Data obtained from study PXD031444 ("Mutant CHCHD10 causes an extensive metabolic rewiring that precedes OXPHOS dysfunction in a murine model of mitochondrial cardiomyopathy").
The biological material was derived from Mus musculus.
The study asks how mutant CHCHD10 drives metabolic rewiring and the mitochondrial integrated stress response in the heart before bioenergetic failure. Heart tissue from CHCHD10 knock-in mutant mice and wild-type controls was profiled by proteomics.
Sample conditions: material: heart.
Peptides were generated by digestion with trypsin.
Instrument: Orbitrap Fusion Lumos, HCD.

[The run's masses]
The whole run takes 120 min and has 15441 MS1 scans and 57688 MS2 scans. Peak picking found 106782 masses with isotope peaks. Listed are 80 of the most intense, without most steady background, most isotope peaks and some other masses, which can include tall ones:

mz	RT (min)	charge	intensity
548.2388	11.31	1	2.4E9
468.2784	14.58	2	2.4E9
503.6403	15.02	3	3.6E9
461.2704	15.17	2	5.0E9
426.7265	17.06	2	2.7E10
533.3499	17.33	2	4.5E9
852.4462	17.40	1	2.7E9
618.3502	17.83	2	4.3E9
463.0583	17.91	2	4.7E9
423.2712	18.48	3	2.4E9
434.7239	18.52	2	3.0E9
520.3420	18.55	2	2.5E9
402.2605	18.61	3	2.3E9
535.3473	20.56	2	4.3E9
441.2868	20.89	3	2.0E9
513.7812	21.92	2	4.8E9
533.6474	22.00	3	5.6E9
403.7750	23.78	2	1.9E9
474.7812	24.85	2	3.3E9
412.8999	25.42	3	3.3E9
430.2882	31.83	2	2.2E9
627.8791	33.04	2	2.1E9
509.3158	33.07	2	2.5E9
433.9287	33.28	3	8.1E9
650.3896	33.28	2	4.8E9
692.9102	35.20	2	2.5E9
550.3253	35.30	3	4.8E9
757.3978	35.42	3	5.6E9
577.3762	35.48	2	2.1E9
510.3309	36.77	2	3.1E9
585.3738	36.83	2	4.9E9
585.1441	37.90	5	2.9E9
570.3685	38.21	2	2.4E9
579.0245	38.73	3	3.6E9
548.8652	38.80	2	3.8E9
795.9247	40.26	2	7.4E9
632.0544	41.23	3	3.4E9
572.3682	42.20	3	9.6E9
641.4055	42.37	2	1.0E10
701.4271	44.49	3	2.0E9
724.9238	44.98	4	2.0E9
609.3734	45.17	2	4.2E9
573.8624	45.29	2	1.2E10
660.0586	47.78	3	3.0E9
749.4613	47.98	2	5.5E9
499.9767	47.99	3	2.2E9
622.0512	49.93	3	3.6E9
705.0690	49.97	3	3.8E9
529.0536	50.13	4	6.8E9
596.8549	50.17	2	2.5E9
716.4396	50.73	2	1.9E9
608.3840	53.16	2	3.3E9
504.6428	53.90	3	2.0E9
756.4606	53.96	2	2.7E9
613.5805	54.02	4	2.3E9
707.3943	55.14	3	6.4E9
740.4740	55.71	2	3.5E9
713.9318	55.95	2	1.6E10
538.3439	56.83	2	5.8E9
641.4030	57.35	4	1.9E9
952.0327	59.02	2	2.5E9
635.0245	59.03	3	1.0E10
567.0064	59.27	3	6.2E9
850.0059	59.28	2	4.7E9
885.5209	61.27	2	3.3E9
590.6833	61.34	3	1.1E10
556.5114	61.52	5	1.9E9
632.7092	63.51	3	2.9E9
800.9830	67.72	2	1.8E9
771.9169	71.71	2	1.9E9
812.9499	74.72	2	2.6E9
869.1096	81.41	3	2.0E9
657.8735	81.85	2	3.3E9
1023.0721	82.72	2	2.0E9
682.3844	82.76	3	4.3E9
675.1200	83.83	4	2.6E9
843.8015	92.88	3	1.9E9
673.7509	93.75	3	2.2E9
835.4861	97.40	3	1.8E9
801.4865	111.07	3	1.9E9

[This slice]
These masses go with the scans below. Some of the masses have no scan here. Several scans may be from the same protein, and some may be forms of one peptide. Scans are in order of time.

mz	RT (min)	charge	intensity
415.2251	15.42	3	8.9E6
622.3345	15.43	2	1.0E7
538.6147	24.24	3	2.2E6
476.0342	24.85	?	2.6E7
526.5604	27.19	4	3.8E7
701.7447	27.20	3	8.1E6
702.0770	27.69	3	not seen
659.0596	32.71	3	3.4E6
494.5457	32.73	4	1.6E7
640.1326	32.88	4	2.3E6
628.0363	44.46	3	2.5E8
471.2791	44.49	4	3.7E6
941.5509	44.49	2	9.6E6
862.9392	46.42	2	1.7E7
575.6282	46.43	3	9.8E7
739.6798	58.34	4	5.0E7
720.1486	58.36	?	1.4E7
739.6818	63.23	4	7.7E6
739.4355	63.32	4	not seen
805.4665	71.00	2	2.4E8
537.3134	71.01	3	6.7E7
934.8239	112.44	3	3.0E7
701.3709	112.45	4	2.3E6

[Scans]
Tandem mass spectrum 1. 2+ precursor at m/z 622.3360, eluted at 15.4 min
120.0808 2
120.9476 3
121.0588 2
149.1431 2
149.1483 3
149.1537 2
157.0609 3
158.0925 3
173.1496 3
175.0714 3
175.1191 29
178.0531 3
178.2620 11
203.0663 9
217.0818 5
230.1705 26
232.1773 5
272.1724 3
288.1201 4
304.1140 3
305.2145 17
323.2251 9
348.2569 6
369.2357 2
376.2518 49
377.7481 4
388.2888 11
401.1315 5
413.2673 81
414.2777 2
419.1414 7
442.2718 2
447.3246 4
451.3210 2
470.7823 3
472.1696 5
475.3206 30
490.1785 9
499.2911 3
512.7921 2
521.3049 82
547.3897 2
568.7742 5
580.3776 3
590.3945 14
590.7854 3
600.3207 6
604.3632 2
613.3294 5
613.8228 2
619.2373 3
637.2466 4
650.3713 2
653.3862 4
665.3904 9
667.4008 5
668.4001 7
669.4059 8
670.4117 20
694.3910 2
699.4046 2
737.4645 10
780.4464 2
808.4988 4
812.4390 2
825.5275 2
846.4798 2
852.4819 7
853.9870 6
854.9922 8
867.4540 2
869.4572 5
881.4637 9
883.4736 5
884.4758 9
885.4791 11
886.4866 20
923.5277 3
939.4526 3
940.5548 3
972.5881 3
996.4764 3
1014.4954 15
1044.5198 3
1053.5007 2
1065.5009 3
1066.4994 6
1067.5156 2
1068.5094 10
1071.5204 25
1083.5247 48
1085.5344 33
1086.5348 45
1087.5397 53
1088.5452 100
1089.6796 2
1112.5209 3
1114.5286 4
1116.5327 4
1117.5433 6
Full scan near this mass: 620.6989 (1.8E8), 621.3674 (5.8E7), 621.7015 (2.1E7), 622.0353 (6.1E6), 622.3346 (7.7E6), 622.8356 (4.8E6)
Top hit: SDTDAFK(tmtpro)R
Reliability: 99%
From: Carnitine O-palmitoyltransferase 2, mitochondrial (Cpt2, P52825)
Fragment matches:
ion	m/z
F immonium	120.08
y1-17	158.09
a2	175.07
y1	175.12
b2	203.07
int(TDA)	288.12
b3	304.11
tag ion	305.21
b4-18	401.13
y4^2+	413.27
b4	419.14
y5^2+	470.78
b5-18	472.17
b5	490.18
y6-17^2+	512.79
y6^2+	521.30
y2-17	590.39
parent-18^2+	613.33
parent-17^2+	613.82
b6-18	619.24
b6	637.25
y3-17	737.46
y4-17	808.50
y4	825.53
y5-17	923.53
y5	940.55

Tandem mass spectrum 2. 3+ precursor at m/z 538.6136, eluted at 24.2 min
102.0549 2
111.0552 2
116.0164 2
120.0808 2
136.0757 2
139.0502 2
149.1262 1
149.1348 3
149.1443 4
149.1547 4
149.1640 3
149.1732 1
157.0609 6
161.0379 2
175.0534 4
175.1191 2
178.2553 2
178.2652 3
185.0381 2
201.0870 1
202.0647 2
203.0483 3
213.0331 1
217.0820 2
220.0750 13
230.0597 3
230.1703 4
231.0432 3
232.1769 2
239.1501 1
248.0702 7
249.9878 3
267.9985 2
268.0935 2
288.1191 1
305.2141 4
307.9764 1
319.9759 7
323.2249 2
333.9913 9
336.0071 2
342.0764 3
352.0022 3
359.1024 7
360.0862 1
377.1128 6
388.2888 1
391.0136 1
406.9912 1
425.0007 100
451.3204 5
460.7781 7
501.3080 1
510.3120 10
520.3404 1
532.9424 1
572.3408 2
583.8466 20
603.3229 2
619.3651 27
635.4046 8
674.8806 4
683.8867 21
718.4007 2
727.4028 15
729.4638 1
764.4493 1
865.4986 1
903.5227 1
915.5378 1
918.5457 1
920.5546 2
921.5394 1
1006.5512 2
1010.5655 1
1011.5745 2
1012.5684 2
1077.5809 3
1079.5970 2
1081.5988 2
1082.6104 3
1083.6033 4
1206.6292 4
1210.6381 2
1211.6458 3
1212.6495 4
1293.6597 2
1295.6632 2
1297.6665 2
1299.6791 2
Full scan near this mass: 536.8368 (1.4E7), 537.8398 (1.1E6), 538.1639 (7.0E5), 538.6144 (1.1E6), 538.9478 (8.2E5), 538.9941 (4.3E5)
Top hit: C(cam)SEAFVREPSK(tmtpro)
Reliability: 99%
From: Carnitine O-palmitoyltransferase 2, mitochondrial (Cpt2, P52825)
Fragment matches:
ion	m/z
E immonium	102.05
F immonium	120.08
a2	220.08
b2-18	230.06
b2	248.07
int(SEA)	288.12
tag ion	305.21
b3-18	359.10
b3	377.11
y1	451.32
y5^2+	460.78
y6-18^2+	501.31
y6^2+	510.31
y2-18	520.34
parent-17^3+	532.94
y7^2+	583.85
y8^2+	619.37
y3	635.40
y9-18^2+	674.88
y9^2+	683.89
y10-18^2+	718.40
y10^2+	727.40
y4	764.45
y5-17	903.52
y5	920.55

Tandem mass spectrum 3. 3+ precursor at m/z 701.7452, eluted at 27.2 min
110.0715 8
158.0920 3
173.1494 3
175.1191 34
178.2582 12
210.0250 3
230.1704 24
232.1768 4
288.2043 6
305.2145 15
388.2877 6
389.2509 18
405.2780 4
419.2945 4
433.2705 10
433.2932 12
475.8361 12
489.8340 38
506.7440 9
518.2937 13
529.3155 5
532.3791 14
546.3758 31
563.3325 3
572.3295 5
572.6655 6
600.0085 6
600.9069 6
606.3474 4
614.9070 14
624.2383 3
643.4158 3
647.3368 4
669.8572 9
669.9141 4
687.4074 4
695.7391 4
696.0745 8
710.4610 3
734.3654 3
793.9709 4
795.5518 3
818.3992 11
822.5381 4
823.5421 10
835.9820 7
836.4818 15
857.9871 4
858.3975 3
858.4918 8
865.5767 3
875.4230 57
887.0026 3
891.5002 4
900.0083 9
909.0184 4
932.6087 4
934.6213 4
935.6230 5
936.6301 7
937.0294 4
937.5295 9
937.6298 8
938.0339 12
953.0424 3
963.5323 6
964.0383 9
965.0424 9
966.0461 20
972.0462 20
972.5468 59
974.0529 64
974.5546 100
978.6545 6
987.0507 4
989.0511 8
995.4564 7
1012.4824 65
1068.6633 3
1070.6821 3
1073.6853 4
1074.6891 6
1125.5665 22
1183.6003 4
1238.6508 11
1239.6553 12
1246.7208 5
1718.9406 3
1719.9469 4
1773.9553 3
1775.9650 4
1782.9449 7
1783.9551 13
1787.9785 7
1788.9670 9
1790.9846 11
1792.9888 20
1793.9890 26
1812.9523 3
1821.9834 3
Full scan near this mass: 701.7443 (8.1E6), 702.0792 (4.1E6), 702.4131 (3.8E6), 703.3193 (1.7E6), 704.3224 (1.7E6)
Top hit: (tmtpro)-QK(tmtpro)LIHGGNEETLR
Reliability: 99%
From: Carnitine O-palmitoyltransferase 2, mitochondrial (Cpt2, P52825)
Fragment matches:
ion	m/z
H immonium	110.07
y1-17	158.09
y1	175.12
y2	288.20
tag ion	305.21
y3	389.25
a1	405.28
b1	433.27
b2^2+	433.29
b3^2+	489.83
y9^2+	506.74
y4	518.29
b4^2+	546.38
b5^2+	614.91
b6^2+	643.42
y5	647.34
parent-18^3+	695.74
parent-17^3+	696.07
y7	818.40
y12^2+	835.98
b10^2+	857.99
y8-17	858.40
b2	865.58
y8	875.42
b11-17^2+	900.01
b3	978.65
y9-17	995.46
y9	1012.48
y10	1125.57
y11	1238.65
y11 13C	1239.66

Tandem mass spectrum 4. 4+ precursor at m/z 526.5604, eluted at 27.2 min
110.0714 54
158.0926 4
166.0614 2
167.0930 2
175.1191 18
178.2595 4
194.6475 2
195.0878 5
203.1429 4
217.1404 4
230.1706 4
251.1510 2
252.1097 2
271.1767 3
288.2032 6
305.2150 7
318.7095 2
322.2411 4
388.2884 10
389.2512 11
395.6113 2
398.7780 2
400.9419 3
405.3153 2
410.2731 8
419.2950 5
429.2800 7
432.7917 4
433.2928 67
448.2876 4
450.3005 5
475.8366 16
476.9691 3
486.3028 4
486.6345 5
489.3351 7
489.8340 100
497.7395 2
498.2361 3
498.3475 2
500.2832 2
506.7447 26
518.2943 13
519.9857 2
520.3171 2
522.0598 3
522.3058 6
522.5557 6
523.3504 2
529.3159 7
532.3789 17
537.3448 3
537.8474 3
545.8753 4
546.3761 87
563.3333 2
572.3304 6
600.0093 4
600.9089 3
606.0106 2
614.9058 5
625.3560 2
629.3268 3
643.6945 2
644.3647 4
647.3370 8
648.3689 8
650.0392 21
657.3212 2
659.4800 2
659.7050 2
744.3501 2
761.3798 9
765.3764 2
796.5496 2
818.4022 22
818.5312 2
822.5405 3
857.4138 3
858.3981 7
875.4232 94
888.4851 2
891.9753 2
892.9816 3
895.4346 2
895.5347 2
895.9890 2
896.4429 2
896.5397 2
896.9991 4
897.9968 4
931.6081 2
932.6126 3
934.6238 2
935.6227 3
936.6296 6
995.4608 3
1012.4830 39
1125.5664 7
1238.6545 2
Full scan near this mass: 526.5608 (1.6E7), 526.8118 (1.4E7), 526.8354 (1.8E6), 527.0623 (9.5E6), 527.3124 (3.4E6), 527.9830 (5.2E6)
The same neutral mass as scan 3, at another charge and at about the same time. Shared peaks include scan 3's y4, y5, y7, y8, y9, y9^2+, y10 and y11.
Top hit: (tmtpro)-QK(tmtpro)LIHGGNEETLR
Reliability: 99%
From: Carnitine O-palmitoyltransferase 2, mitochondrial (Cpt2, P52825)
Fragment matches:
ion	m/z
H immonium	110.07
y1-17	158.09
int(HG-28)	167.09
y1	175.12
int(HG)	195.09
int(IH)	251.15
int(HGG)	252.11
y2-17	271.18
y2	288.20
tag ion	305.22
y3	389.25
b5^3+	410.27
b6^3+	429.28
b2^2+	433.29
b7^3+	448.29
b8^3+	486.30
b8^3+ 13C	486.63
b3^2+	489.83
y9-18^2+	497.74
y9-17^2+	498.24
y4-18	500.28
y9^2+	506.74
y4	518.29
parent-18^4+	522.06
parent-17^4+	522.31
parent-17^4+ 13C	522.56
b9^3+	529.32
b4^2+	546.38
b10^3+	572.33
b11^3+	606.01
b5^2+	614.91
y5-18	629.33
y5	647.34
int(K(tmtpro)LI)	659.48
y6-17	744.35
y6	761.38
y7	818.40
y8-18	857.41
y8-17	858.40
y8	875.42
y9-17	995.46
y9	1012.48
y10	1125.57
y11	1238.65

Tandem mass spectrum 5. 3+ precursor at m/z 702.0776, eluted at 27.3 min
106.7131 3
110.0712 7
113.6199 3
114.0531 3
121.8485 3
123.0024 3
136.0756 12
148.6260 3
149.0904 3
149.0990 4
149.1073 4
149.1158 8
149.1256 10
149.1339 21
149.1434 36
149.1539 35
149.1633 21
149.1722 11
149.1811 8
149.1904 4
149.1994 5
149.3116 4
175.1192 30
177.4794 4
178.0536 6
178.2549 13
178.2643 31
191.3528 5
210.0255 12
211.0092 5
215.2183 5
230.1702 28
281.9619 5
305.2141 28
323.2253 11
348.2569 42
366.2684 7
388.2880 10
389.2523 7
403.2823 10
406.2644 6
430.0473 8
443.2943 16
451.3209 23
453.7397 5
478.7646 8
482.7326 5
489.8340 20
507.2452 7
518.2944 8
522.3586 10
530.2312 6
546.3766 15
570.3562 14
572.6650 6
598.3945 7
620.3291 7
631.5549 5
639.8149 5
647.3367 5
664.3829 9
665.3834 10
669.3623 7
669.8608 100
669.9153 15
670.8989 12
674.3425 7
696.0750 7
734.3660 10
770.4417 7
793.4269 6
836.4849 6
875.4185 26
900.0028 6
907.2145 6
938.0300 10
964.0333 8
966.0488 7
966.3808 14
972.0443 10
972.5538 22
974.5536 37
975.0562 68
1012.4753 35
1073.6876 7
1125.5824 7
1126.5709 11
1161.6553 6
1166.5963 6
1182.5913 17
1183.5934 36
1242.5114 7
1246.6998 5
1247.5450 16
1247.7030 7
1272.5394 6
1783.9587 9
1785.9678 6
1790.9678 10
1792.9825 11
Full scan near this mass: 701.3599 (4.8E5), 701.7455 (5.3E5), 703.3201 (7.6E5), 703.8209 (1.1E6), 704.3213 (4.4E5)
Top hit: (tmtpro)-QK(tmtpro)LIHGGNEETLR selected as M+1
Reliability: 80%
Runners-up: none of these - 20%
From: Carnitine O-palmitoyltransferase 2, mitochondrial (Cpt2, P52825), if the peptide is right
Fragment matches:
ion	m/z
H immonium	110.07
y1	175.12
tag ion	305.21
y3	389.25
b3^2+	489.83
y4	518.29
b4^2+	546.38
y5	647.34
parent-17^3+	696.08
y8	875.42
b11-17^2+	900.00
y9	1012.48

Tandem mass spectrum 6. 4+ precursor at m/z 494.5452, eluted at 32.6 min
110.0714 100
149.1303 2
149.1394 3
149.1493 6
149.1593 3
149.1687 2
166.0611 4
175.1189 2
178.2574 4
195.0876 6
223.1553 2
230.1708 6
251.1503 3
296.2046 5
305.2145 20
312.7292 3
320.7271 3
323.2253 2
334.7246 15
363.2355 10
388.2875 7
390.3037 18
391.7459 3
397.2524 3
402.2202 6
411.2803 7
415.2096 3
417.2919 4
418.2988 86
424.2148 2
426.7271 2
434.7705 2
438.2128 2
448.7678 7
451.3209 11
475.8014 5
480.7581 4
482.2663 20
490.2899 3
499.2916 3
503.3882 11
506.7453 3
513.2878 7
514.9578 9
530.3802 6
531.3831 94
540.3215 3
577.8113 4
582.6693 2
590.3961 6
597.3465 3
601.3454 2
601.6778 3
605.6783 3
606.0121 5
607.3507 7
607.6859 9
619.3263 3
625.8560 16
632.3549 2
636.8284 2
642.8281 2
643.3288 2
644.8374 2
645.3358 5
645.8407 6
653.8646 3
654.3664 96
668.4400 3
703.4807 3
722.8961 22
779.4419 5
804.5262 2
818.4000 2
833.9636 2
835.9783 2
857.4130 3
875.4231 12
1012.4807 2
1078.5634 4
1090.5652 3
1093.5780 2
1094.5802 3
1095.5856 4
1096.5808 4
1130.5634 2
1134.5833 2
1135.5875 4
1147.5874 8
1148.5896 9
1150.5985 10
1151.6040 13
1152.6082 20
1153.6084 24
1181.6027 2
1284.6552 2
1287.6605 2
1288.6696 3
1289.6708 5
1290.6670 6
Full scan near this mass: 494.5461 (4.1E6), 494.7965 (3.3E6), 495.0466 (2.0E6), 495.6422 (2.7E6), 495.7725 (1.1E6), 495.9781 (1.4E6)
Top hit: (tmtpro)-LIHGGNEETLRK(tmtpro)
Reliability: 99%
From: Carnitine O-palmitoyltransferase 2, mitochondrial (Cpt2, P52825)
Fragment matches:
ion	m/z
H immonium	110.07
int(HG)	195.09
int(IH-28)	223.16
int(IH)	251.15
tag ion	305.21
b3^2+	334.72
b4^2+	363.24
a1	390.30
b5^2+	391.75
y4^2+	411.28
b1	418.30
b6^2+	448.77
y1	451.32
y5^2+	475.80
y10^3+	482.27
parent-17^4+	490.29
a2	503.39
b7^2+	513.29
b2	531.38
y6^2+	540.32
b8^2+	577.81
y2-17	590.40
y7^2+	597.35
b9-18^2+	619.33
y8^2+	625.86
y9^2+	654.37
b3	668.44
y3-17	703.48
y10^2+	722.90
y11^2+	779.44
y4-17	804.53

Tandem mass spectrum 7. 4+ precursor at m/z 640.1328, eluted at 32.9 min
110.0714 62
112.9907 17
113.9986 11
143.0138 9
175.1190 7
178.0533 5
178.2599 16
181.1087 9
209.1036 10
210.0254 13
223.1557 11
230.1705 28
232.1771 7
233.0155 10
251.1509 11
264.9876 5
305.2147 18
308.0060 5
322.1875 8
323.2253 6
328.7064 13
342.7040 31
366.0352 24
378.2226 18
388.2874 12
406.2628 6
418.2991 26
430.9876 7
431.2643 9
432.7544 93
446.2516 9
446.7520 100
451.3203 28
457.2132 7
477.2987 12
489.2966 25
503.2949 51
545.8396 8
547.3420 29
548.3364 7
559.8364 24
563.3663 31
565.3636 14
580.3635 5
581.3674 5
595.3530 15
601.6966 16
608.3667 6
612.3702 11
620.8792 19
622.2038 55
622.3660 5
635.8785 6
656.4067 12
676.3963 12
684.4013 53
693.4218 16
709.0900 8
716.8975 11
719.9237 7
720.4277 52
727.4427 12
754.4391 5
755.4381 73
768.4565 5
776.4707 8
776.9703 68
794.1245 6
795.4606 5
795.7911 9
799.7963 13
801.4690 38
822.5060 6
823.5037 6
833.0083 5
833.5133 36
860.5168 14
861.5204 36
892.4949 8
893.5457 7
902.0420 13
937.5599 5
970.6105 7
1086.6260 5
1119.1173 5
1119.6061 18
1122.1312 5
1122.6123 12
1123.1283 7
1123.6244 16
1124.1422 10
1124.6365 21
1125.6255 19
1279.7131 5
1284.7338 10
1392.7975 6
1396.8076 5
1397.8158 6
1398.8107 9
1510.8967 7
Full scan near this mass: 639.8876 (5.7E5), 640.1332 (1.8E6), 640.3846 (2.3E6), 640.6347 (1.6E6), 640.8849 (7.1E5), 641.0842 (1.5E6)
Top hit: (tmtpro)-ELHAHLLAQDK(tmtpro)QNK(tmtpro)
Reliability: 98%
From: Carnitine O-palmitoyltransferase 2, mitochondrial (Cpt2, P52825)
Fragment matches:
ion	m/z
H immonium	110.07
int(HA-28)	181.11
int(HA)	209.10
int(LH-28)	223.16
int(LH)	251.15
tag ion	305.21
int(LHA)	322.19
b3^2+	342.70
b4^2+	378.22
a1	406.26
b5^2+	446.75
y1	451.32
b6^2+	503.29
b2	547.34
y2-17	548.34
b7^2+	559.84
y4^2+	563.37
y2	565.36
b8^2+	595.35
y10^3+	601.70
y5-17^2+	612.37
y5^2+	620.88
b11^3+	622.37
parent-17^4+	635.88
a3	656.41
y3-17	676.40
b3	684.40
y3	693.42
b10^2+	716.90
y7^2+	720.43
a4	727.44
b4	755.44
y8-17^2+	768.46
y8^2+	776.97
y9^2+	833.51
b5	892.49
y10^2+	902.04
y11^2+	937.56

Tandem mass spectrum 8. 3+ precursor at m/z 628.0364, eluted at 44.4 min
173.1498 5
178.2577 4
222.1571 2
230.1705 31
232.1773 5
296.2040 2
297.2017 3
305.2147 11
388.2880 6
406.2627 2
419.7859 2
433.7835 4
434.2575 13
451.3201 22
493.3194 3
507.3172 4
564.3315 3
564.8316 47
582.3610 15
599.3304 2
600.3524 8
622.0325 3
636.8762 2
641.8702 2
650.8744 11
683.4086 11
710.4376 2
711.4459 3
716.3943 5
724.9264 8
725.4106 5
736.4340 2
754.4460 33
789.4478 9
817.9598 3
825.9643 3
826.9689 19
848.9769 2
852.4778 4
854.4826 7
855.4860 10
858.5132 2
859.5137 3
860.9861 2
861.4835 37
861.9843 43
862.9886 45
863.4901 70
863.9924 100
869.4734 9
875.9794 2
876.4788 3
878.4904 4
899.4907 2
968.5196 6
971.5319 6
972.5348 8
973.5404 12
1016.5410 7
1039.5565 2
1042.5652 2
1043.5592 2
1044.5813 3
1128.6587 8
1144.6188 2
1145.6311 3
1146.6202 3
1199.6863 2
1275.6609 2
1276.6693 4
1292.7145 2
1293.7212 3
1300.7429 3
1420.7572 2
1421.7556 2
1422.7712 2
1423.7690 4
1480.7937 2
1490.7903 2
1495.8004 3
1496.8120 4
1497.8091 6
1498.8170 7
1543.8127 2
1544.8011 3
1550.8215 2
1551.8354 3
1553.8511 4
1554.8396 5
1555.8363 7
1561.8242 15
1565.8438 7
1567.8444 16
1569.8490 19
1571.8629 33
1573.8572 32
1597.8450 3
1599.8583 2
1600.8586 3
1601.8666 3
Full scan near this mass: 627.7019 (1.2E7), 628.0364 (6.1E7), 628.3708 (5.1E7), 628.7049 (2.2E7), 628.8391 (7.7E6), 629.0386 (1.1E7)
Top hit: (tmtpro)-EK(tmtpro)FDATMK(tmtpro)
Reliability: 99%
From: Carnitine O-palmitoyltransferase 2, mitochondrial (Cpt2, P52825)
Fragment matches:
ion	m/z
tag ion	305.21
a1	406.26
b2^2+	433.78
b1	434.26
y1	451.32
b3^2+	507.32
b4^2+	564.83
y2	582.36
b5^2+	600.35
parent-18^3+	622.03
b6-18^2+	641.87
b6^2+	650.87
y3	683.41
b7^2+	716.39
y7^2+	724.93
y4-18	736.43
y4	754.45
y5	869.47
y6	1016.54
b4	1128.66
b5	1199.69
b6	1300.74

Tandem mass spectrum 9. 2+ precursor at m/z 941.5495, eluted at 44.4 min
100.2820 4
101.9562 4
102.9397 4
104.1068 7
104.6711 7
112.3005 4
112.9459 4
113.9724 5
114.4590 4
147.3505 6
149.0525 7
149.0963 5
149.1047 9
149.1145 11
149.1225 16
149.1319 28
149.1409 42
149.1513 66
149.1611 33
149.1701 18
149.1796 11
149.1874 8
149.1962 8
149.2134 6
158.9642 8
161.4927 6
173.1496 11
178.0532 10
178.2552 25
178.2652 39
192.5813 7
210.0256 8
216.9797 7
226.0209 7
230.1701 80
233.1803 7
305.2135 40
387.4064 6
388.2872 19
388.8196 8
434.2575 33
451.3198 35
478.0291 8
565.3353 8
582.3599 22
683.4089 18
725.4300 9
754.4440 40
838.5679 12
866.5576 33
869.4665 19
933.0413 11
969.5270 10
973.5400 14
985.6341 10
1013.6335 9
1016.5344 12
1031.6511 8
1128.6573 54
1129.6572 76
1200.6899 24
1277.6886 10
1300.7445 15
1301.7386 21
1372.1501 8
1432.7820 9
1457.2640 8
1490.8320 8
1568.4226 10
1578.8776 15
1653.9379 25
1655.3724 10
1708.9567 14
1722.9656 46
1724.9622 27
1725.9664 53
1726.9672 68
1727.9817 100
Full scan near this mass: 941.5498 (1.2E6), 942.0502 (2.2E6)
The same neutral mass as scan 8, in a different charge state and at about the same time. Recurring here: that scan's b4, b6, y1, y2, y3, y4, y5 and y6.
Top hit: (tmtpro)-EK(tmtpro)FDATMK(tmtpro)
Reliability: 99%
From: Carnitine O-palmitoyltransferase 2, mitochondrial (Cpt2, P52825)
Fragment matches:
ion	m/z
tag ion	305.21
b1	434.26
y1	451.32
y2-17	565.34
y2	582.36
y3	683.41
y4	754.44
a2	838.57
b2	866.56
y5	869.47
parent-17^2+	933.04
a3	985.63
b3	1013.63
y6	1016.53
b4	1128.66
b6	1300.74
b6 13C	1301.74

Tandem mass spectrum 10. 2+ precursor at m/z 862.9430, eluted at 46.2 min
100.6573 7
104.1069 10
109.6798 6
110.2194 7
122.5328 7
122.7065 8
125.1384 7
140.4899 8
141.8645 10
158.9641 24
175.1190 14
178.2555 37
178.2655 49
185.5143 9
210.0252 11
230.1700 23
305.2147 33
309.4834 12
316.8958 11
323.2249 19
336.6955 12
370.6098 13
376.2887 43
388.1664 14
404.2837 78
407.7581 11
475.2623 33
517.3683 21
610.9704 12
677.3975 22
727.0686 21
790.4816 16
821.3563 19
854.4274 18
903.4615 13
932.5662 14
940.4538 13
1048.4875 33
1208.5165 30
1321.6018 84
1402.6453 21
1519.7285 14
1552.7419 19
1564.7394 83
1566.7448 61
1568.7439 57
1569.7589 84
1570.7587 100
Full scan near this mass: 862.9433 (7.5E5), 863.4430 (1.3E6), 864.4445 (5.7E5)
Top hit: (tmtpro)-VLC(cam)LNC(cam)GEQTAR
Reliability: 99%
From: NAD-dependent protein lipoamidase sirtuin-4, mitochondrial (Sirt4, Q8R216)
Fragment matches:
ion	m/z
y1	175.12
tag ion	305.21
a1	376.29
int(C(cam)LN)	388.17
b1	404.28
y4	475.26
b2	517.37
b3	677.40
b4	790.48
y7	821.36
parent-17^2+	854.43
y9	1048.49
y10	1208.52
y11	1321.60

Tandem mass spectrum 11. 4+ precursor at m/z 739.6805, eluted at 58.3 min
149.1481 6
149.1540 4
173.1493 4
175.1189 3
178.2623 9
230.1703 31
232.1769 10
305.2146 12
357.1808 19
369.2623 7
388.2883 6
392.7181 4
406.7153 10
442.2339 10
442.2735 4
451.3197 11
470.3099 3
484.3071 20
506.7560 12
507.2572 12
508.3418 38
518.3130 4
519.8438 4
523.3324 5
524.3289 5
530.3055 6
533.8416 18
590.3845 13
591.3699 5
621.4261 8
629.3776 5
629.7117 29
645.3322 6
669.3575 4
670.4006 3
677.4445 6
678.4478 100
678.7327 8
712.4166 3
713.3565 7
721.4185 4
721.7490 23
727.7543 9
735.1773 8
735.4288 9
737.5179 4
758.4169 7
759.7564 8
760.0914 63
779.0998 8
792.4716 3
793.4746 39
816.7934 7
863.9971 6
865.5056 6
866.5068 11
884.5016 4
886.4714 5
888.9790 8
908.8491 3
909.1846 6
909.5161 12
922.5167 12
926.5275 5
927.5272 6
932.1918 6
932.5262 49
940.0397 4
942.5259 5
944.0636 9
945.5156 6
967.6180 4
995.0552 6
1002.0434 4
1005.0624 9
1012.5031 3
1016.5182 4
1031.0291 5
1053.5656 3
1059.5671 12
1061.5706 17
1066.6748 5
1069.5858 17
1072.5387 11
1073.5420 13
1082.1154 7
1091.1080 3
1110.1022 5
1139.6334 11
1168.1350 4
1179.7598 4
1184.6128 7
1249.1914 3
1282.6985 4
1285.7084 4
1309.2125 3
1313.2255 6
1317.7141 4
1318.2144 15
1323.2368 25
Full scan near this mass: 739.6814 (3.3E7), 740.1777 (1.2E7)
Top hit: (tmtpro)-K(tmtpro)TEVLC(cam)K(tmtpro)DFEDGIGK(tmtpro)
Reliability: 99%
From: Carnitine O-palmitoyltransferase 2, mitochondrial (Cpt2, P52825) (or a close relative)
Fragment matches:
ion	m/z
tag ion	305.21
b1^2+	369.26
y1	451.32
b3^2+	484.31
y2	508.34
b4^2+	533.84
b5^2+	590.38
b7^3+	591.37
y3	621.43
b8^3+	629.71
b6^2+	670.40
y4	678.45
b9^3+	678.73
b10^3+	721.75
parent-18^4+	735.18
parent-17^4+	735.43
b1	737.52
b11^3+	760.09
b12^3+	779.10
y5	793.47
b13^3+	816.79
y10^2+	888.98
y6	922.52
b8^2+	944.06
y11^2+	945.52
y12^2+	995.06
y13^2+	1059.57
b4	1066.67
y7	1069.59
b10^2+	1082.12
y14^2+	1110.10
b11^2+	1139.63
b12^2+	1168.14
b5	1179.76
y8	1184.61

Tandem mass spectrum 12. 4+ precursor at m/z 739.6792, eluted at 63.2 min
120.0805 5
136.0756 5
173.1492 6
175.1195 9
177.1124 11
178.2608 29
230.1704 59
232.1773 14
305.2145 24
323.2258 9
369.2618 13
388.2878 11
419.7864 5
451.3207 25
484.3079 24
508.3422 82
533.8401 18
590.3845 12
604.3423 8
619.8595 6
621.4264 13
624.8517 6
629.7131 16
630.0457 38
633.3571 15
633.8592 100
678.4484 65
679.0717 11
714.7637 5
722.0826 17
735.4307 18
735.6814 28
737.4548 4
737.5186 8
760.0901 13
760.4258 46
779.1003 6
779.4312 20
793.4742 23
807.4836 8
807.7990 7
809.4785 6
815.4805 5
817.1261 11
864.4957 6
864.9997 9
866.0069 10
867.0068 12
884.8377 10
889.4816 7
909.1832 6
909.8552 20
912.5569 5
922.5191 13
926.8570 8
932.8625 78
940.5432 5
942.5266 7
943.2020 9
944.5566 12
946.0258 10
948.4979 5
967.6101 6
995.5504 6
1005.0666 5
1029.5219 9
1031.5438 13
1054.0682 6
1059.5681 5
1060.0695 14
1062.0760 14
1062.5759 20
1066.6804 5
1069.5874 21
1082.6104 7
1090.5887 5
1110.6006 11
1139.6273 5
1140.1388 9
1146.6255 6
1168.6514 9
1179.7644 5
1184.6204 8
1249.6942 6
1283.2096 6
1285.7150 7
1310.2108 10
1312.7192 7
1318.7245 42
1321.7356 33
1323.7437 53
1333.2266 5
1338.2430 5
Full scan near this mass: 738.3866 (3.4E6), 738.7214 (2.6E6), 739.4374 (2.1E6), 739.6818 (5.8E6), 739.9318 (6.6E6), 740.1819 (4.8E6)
The same precursor as scan 11, but 5 min later. The peaks in common include that scan's y2, y3, y4, y5, y6, y7, y8 and y13^2+.
Top hit: (tmtpro)-K(tmtpro)TEVLC(cam)K(tmtpro)DFEDGIGK(tmtpro)
Reliability: 99%
From: Carnitine O-palmitoyltransferase 2, mitochondrial (Cpt2, P52825) (or a close relative)
Fragment matches:
ion	m/z
F immonium	120.08
tag ion	305.21
b1^2+	369.26
b2^2+	419.79
y1	451.32
b3^2+	484.31
y2	508.34
b4^2+	533.84
b5^2+	590.38
y3	621.43
b8^3+	629.71
y4	678.45
parent-17^4+	735.43
parent-17^4+ 13C	735.68
b1	737.52
b11^3+	760.09
b12^3+	779.10
y5	793.47
y6	922.52
b3	967.61
y13^2+	1059.57
b4	1066.68
y7	1069.59
b11^2+	1139.63
b11^2+ 13C	1140.14
b5	1179.76
y8	1184.62

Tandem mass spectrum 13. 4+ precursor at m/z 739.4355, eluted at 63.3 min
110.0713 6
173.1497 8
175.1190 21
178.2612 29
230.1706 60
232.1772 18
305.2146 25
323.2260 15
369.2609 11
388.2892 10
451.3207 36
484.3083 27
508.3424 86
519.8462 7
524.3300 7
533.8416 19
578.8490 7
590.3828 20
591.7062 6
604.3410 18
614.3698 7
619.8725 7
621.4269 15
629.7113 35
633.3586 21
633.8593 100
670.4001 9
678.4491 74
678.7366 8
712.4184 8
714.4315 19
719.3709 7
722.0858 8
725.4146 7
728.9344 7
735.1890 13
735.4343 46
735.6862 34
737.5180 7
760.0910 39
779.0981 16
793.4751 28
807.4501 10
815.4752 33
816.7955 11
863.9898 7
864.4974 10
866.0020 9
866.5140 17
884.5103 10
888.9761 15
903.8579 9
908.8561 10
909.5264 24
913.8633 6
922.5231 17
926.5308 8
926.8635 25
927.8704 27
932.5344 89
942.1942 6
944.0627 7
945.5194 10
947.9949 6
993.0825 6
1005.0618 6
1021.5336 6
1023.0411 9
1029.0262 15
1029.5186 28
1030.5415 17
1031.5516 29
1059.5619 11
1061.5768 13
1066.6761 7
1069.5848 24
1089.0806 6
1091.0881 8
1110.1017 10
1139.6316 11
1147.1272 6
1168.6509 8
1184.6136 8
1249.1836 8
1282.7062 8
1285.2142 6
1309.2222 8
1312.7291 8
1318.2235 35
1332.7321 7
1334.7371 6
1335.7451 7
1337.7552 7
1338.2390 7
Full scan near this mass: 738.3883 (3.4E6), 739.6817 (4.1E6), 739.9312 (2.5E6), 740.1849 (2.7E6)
Top hit: (tmtpro)-K(tmtpro)TEVLC(cam)K(tmtpro)DFENGIGK(tmtpro)
Reliability: 99%
From: Carnitine O-palmitoyltransferase 2, mitochondrial (Cpt2, P52825)
Fragment matches:
ion	m/z
tag ion	305.21
b1^2+	369.26
y1	451.32
b3^2+	484.31
y2	508.34
b4^2+	533.84
b5^2+	590.38
y3	621.43
b8^3+	629.71
b6^2+	670.40
y4	678.45
b9^3+	678.74
b1	737.52
b8^2+	944.06
b4	1066.68

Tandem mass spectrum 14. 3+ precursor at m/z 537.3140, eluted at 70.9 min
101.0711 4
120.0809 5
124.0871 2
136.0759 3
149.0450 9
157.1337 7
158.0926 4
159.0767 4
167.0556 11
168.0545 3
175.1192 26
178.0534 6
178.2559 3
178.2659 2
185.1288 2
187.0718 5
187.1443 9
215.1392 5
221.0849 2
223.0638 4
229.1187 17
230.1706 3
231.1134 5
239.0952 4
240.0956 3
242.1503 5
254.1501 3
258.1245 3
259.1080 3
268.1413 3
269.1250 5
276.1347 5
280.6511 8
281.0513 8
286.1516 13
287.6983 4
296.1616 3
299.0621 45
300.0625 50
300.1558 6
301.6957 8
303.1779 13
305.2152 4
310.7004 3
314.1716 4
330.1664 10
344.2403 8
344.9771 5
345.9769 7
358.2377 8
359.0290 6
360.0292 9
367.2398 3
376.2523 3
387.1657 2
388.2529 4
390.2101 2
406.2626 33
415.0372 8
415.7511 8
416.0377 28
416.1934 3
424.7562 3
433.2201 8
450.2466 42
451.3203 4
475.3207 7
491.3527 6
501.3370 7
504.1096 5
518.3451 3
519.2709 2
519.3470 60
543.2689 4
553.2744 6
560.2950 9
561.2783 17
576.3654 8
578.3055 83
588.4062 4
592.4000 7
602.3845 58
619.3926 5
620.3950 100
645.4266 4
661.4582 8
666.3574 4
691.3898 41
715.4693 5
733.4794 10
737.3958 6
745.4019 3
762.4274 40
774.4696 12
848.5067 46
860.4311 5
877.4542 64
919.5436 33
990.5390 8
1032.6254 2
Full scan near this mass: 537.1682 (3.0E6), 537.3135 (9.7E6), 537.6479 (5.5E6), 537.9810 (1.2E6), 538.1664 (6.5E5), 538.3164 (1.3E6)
Top hit: (tmtpro)-TLTIDAIQFQR
Reliability: 99%
From: Carnitine O-palmitoyltransferase 2, mitochondrial (Cpt2, P52825)
Fragment matches:
ion	m/z
Q immonium	101.07
F immonium	120.08
int(AI-28)	157.13
y1-17	158.09
int(DA-28)	159.08
y1	175.12
int(AI)	185.13
int(DA)	187.07
int(LT-28)	187.14
int(LT)	215.14
int(ID)	229.12
int(IQ)	242.15
int(QF)	276.13
y2-17	286.15
int(IDA)	300.16
y2	303.18
tag ion	305.22
int(TID)	330.17
b1	406.26
y3-17	433.22
y3	450.25
a2	491.35
b2-18	501.34
b2	519.35
y4-18	560.30
y4-17	561.28
y4	578.31
a3	592.40
b3-18	602.38
b3	620.40
y5	691.39
b4-18	715.47
b4	733.48
y6-17	745.40
y6	762.43
b5	848.51
y7-17	860.43
y7	877.45
b6	919.54
y8	990.54
b7	1032.63

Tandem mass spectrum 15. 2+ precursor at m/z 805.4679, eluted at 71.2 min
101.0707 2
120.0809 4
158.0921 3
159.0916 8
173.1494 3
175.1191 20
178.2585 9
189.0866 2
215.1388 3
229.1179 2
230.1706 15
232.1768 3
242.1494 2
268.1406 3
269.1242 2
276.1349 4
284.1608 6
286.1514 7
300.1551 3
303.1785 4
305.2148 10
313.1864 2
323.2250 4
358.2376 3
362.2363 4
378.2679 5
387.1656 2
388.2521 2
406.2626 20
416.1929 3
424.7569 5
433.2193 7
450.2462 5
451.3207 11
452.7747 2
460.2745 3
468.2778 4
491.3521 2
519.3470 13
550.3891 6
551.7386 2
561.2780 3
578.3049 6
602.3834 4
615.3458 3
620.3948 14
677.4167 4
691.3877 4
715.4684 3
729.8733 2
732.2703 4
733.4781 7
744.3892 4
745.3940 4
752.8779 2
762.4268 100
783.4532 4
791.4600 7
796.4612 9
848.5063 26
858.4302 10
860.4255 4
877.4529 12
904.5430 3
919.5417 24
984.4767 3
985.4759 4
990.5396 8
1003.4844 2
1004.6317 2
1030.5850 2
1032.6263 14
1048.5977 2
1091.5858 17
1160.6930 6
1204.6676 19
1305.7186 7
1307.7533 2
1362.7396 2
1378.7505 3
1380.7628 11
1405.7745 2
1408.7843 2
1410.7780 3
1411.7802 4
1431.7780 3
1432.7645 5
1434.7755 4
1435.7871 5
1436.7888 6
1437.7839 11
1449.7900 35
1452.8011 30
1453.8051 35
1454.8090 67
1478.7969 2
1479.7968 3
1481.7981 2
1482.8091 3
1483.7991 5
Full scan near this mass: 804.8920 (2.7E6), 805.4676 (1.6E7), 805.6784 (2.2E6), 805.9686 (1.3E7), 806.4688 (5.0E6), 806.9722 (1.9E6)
Same neutral mass as scan 14, at another charge and at about the same time. Recurring here: that scan's y1, y2, y3, y4, y5, y6, y7 and y8.
Top hit: (tmtpro)-TLTIDAIQFQR
Reliability: 99%
From: Carnitine O-palmitoyltransferase 2, mitochondrial (Cpt2, P52825)
Fragment matches:
ion	m/z
Q immonium	101.07
F immonium	120.08
y1-17	158.09
y1	175.12
int(LT)	215.14
int(ID)	229.12
int(IQ)	242.15
int(QF)	276.13
y2-17	286.15
int(IDA)	300.16
y2	303.18
tag ion	305.21
int(AIQ)	313.19
a1	378.27
b1	406.26
y3-17	433.22
y3	450.25
a2	491.35
b2	519.35
y4-17	561.28
y4	578.30
b3-18	602.38
b3	620.39
y5	691.39
b4-18	715.47
b4	733.48
y6-17	745.39
y6	762.43
parent-18^2+	796.46
b5	848.51
y7-17	860.43
y7	877.45
b6	919.54
y8	990.54
a7	1004.63
b7	1032.63
y9	1091.59
b8	1160.69
y10	1204.67
b9	1307.75

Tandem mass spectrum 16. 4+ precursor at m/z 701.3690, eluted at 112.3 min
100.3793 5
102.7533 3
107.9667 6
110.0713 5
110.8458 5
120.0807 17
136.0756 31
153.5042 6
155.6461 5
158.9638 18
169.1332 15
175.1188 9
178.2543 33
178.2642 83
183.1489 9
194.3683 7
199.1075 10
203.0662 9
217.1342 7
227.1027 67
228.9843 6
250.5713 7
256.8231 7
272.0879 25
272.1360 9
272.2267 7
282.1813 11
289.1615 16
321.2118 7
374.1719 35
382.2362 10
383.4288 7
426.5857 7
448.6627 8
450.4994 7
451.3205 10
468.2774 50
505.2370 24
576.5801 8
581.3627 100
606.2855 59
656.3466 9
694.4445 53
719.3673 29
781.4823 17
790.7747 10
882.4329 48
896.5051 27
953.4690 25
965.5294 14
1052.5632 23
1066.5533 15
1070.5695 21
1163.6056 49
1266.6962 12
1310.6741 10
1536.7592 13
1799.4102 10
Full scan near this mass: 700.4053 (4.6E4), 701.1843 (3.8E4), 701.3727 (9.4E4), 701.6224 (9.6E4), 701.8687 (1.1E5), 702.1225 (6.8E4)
Top hit: (tmtpro)-YILSDSSPVPEFPLAYLTSENR
Reliability: 99%
From: Carnitine O-palmitoyltransferase 2, mitochondrial (Cpt2, P52825)
Fragment matches:
ion	m/z
F immonium	120.08
Y immonium	136.08
y1	175.12
int(PE-28)	199.11
int(SD)	203.07
int(PE)	227.10
y2-17	272.14
int(PLA)	282.18
y2	289.16
int(PEF)	374.17
b1	468.28
y4	505.24
b2	581.36
y5	606.29
b3	694.44
y6	719.37
b4	781.48
y7	882.43
b5	896.51
y8	953.47
b6-18	965.53
b7-18	1052.56
y9	1066.55
b7	1070.57
y10	1163.61
b9	1266.70
y11	1310.67
y13	1536.76

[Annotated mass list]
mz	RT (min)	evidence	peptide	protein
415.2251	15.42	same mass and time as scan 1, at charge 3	SDTDAFK(tmtpro)R	Cpt2
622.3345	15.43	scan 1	SDTDAFK(tmtpro)R	Cpt2
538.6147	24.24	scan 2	C(cam)SEAFVREPSK(tmtpro)	Cpt2
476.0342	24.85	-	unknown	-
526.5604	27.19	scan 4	(tmtpro)-QK(tmtpro)LIHGGNEETLR	Cpt2
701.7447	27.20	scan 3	(tmtpro)-QK(tmtpro)LIHGGNEETLR	Cpt2
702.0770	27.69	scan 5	(tmtpro)-QK(tmtpro)LIHGGNEETLR selected as M+1 (uncertain)	Cpt2, if the peptide is right
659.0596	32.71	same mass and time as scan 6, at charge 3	(tmtpro)-LIHGGNEETLRK(tmtpro)	Cpt2
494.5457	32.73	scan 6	(tmtpro)-LIHGGNEETLRK(tmtpro)	Cpt2
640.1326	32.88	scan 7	(tmtpro)-ELHAHLLAQDK(tmtpro)QNK(tmtpro)	Cpt2
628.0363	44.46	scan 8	(tmtpro)-EK(tmtpro)FDATMK(tmtpro)	Cpt2
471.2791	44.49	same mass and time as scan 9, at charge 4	(tmtpro)-EK(tmtpro)FDATMK(tmtpro)	Cpt2
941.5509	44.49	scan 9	(tmtpro)-EK(tmtpro)FDATMK(tmtpro)	Cpt2
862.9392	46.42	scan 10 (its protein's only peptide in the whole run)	(tmtpro)-VLC(cam)LNC(cam)GEQTAR	Sirt4 (rests on one peptide)
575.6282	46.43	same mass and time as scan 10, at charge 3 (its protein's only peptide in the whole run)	(tmtpro)-VLC(cam)LNC(cam)GEQTAR	Sirt4 (rests on one peptide)
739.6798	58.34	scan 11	(tmtpro)-K(tmtpro)TEVLC(cam)K(tmtpro)DFEDGIGK(tmtpro)	Cpt2 (or a close relative)
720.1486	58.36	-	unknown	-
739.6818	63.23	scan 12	(tmtpro)-K(tmtpro)TEVLC(cam)K(tmtpro)DFEDGIGK(tmtpro)	Cpt2 (or a close relative)
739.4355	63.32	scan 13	(tmtpro)-K(tmtpro)TEVLC(cam)K(tmtpro)DFENGIGK(tmtpro)	Cpt2
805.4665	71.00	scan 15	(tmtpro)-TLTIDAIQFQR	Cpt2
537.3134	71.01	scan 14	(tmtpro)-TLTIDAIQFQR	Cpt2
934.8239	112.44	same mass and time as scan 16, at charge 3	(tmtpro)-YILSDSSPVPEFPLAYLTSENR	Cpt2
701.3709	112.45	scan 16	(tmtpro)-YILSDSSPVPEFPLAYLTSENR	Cpt2

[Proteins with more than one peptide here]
- Scans 1, 2, 3, 4, 6, 7, 8, 9, 11, 12, 13, 14, 15 and 16: 10 peptides of Carnitine O-palmitoyltransferase 2, mitochondrial (Cpt2, P52825). These scans cover residues 79-107, 183-190, 275-296, 304-317, 432-450 and 512-522 of its 658 residues. 1 of the peptides could also come from a close relative. Scan 5 may belong here too.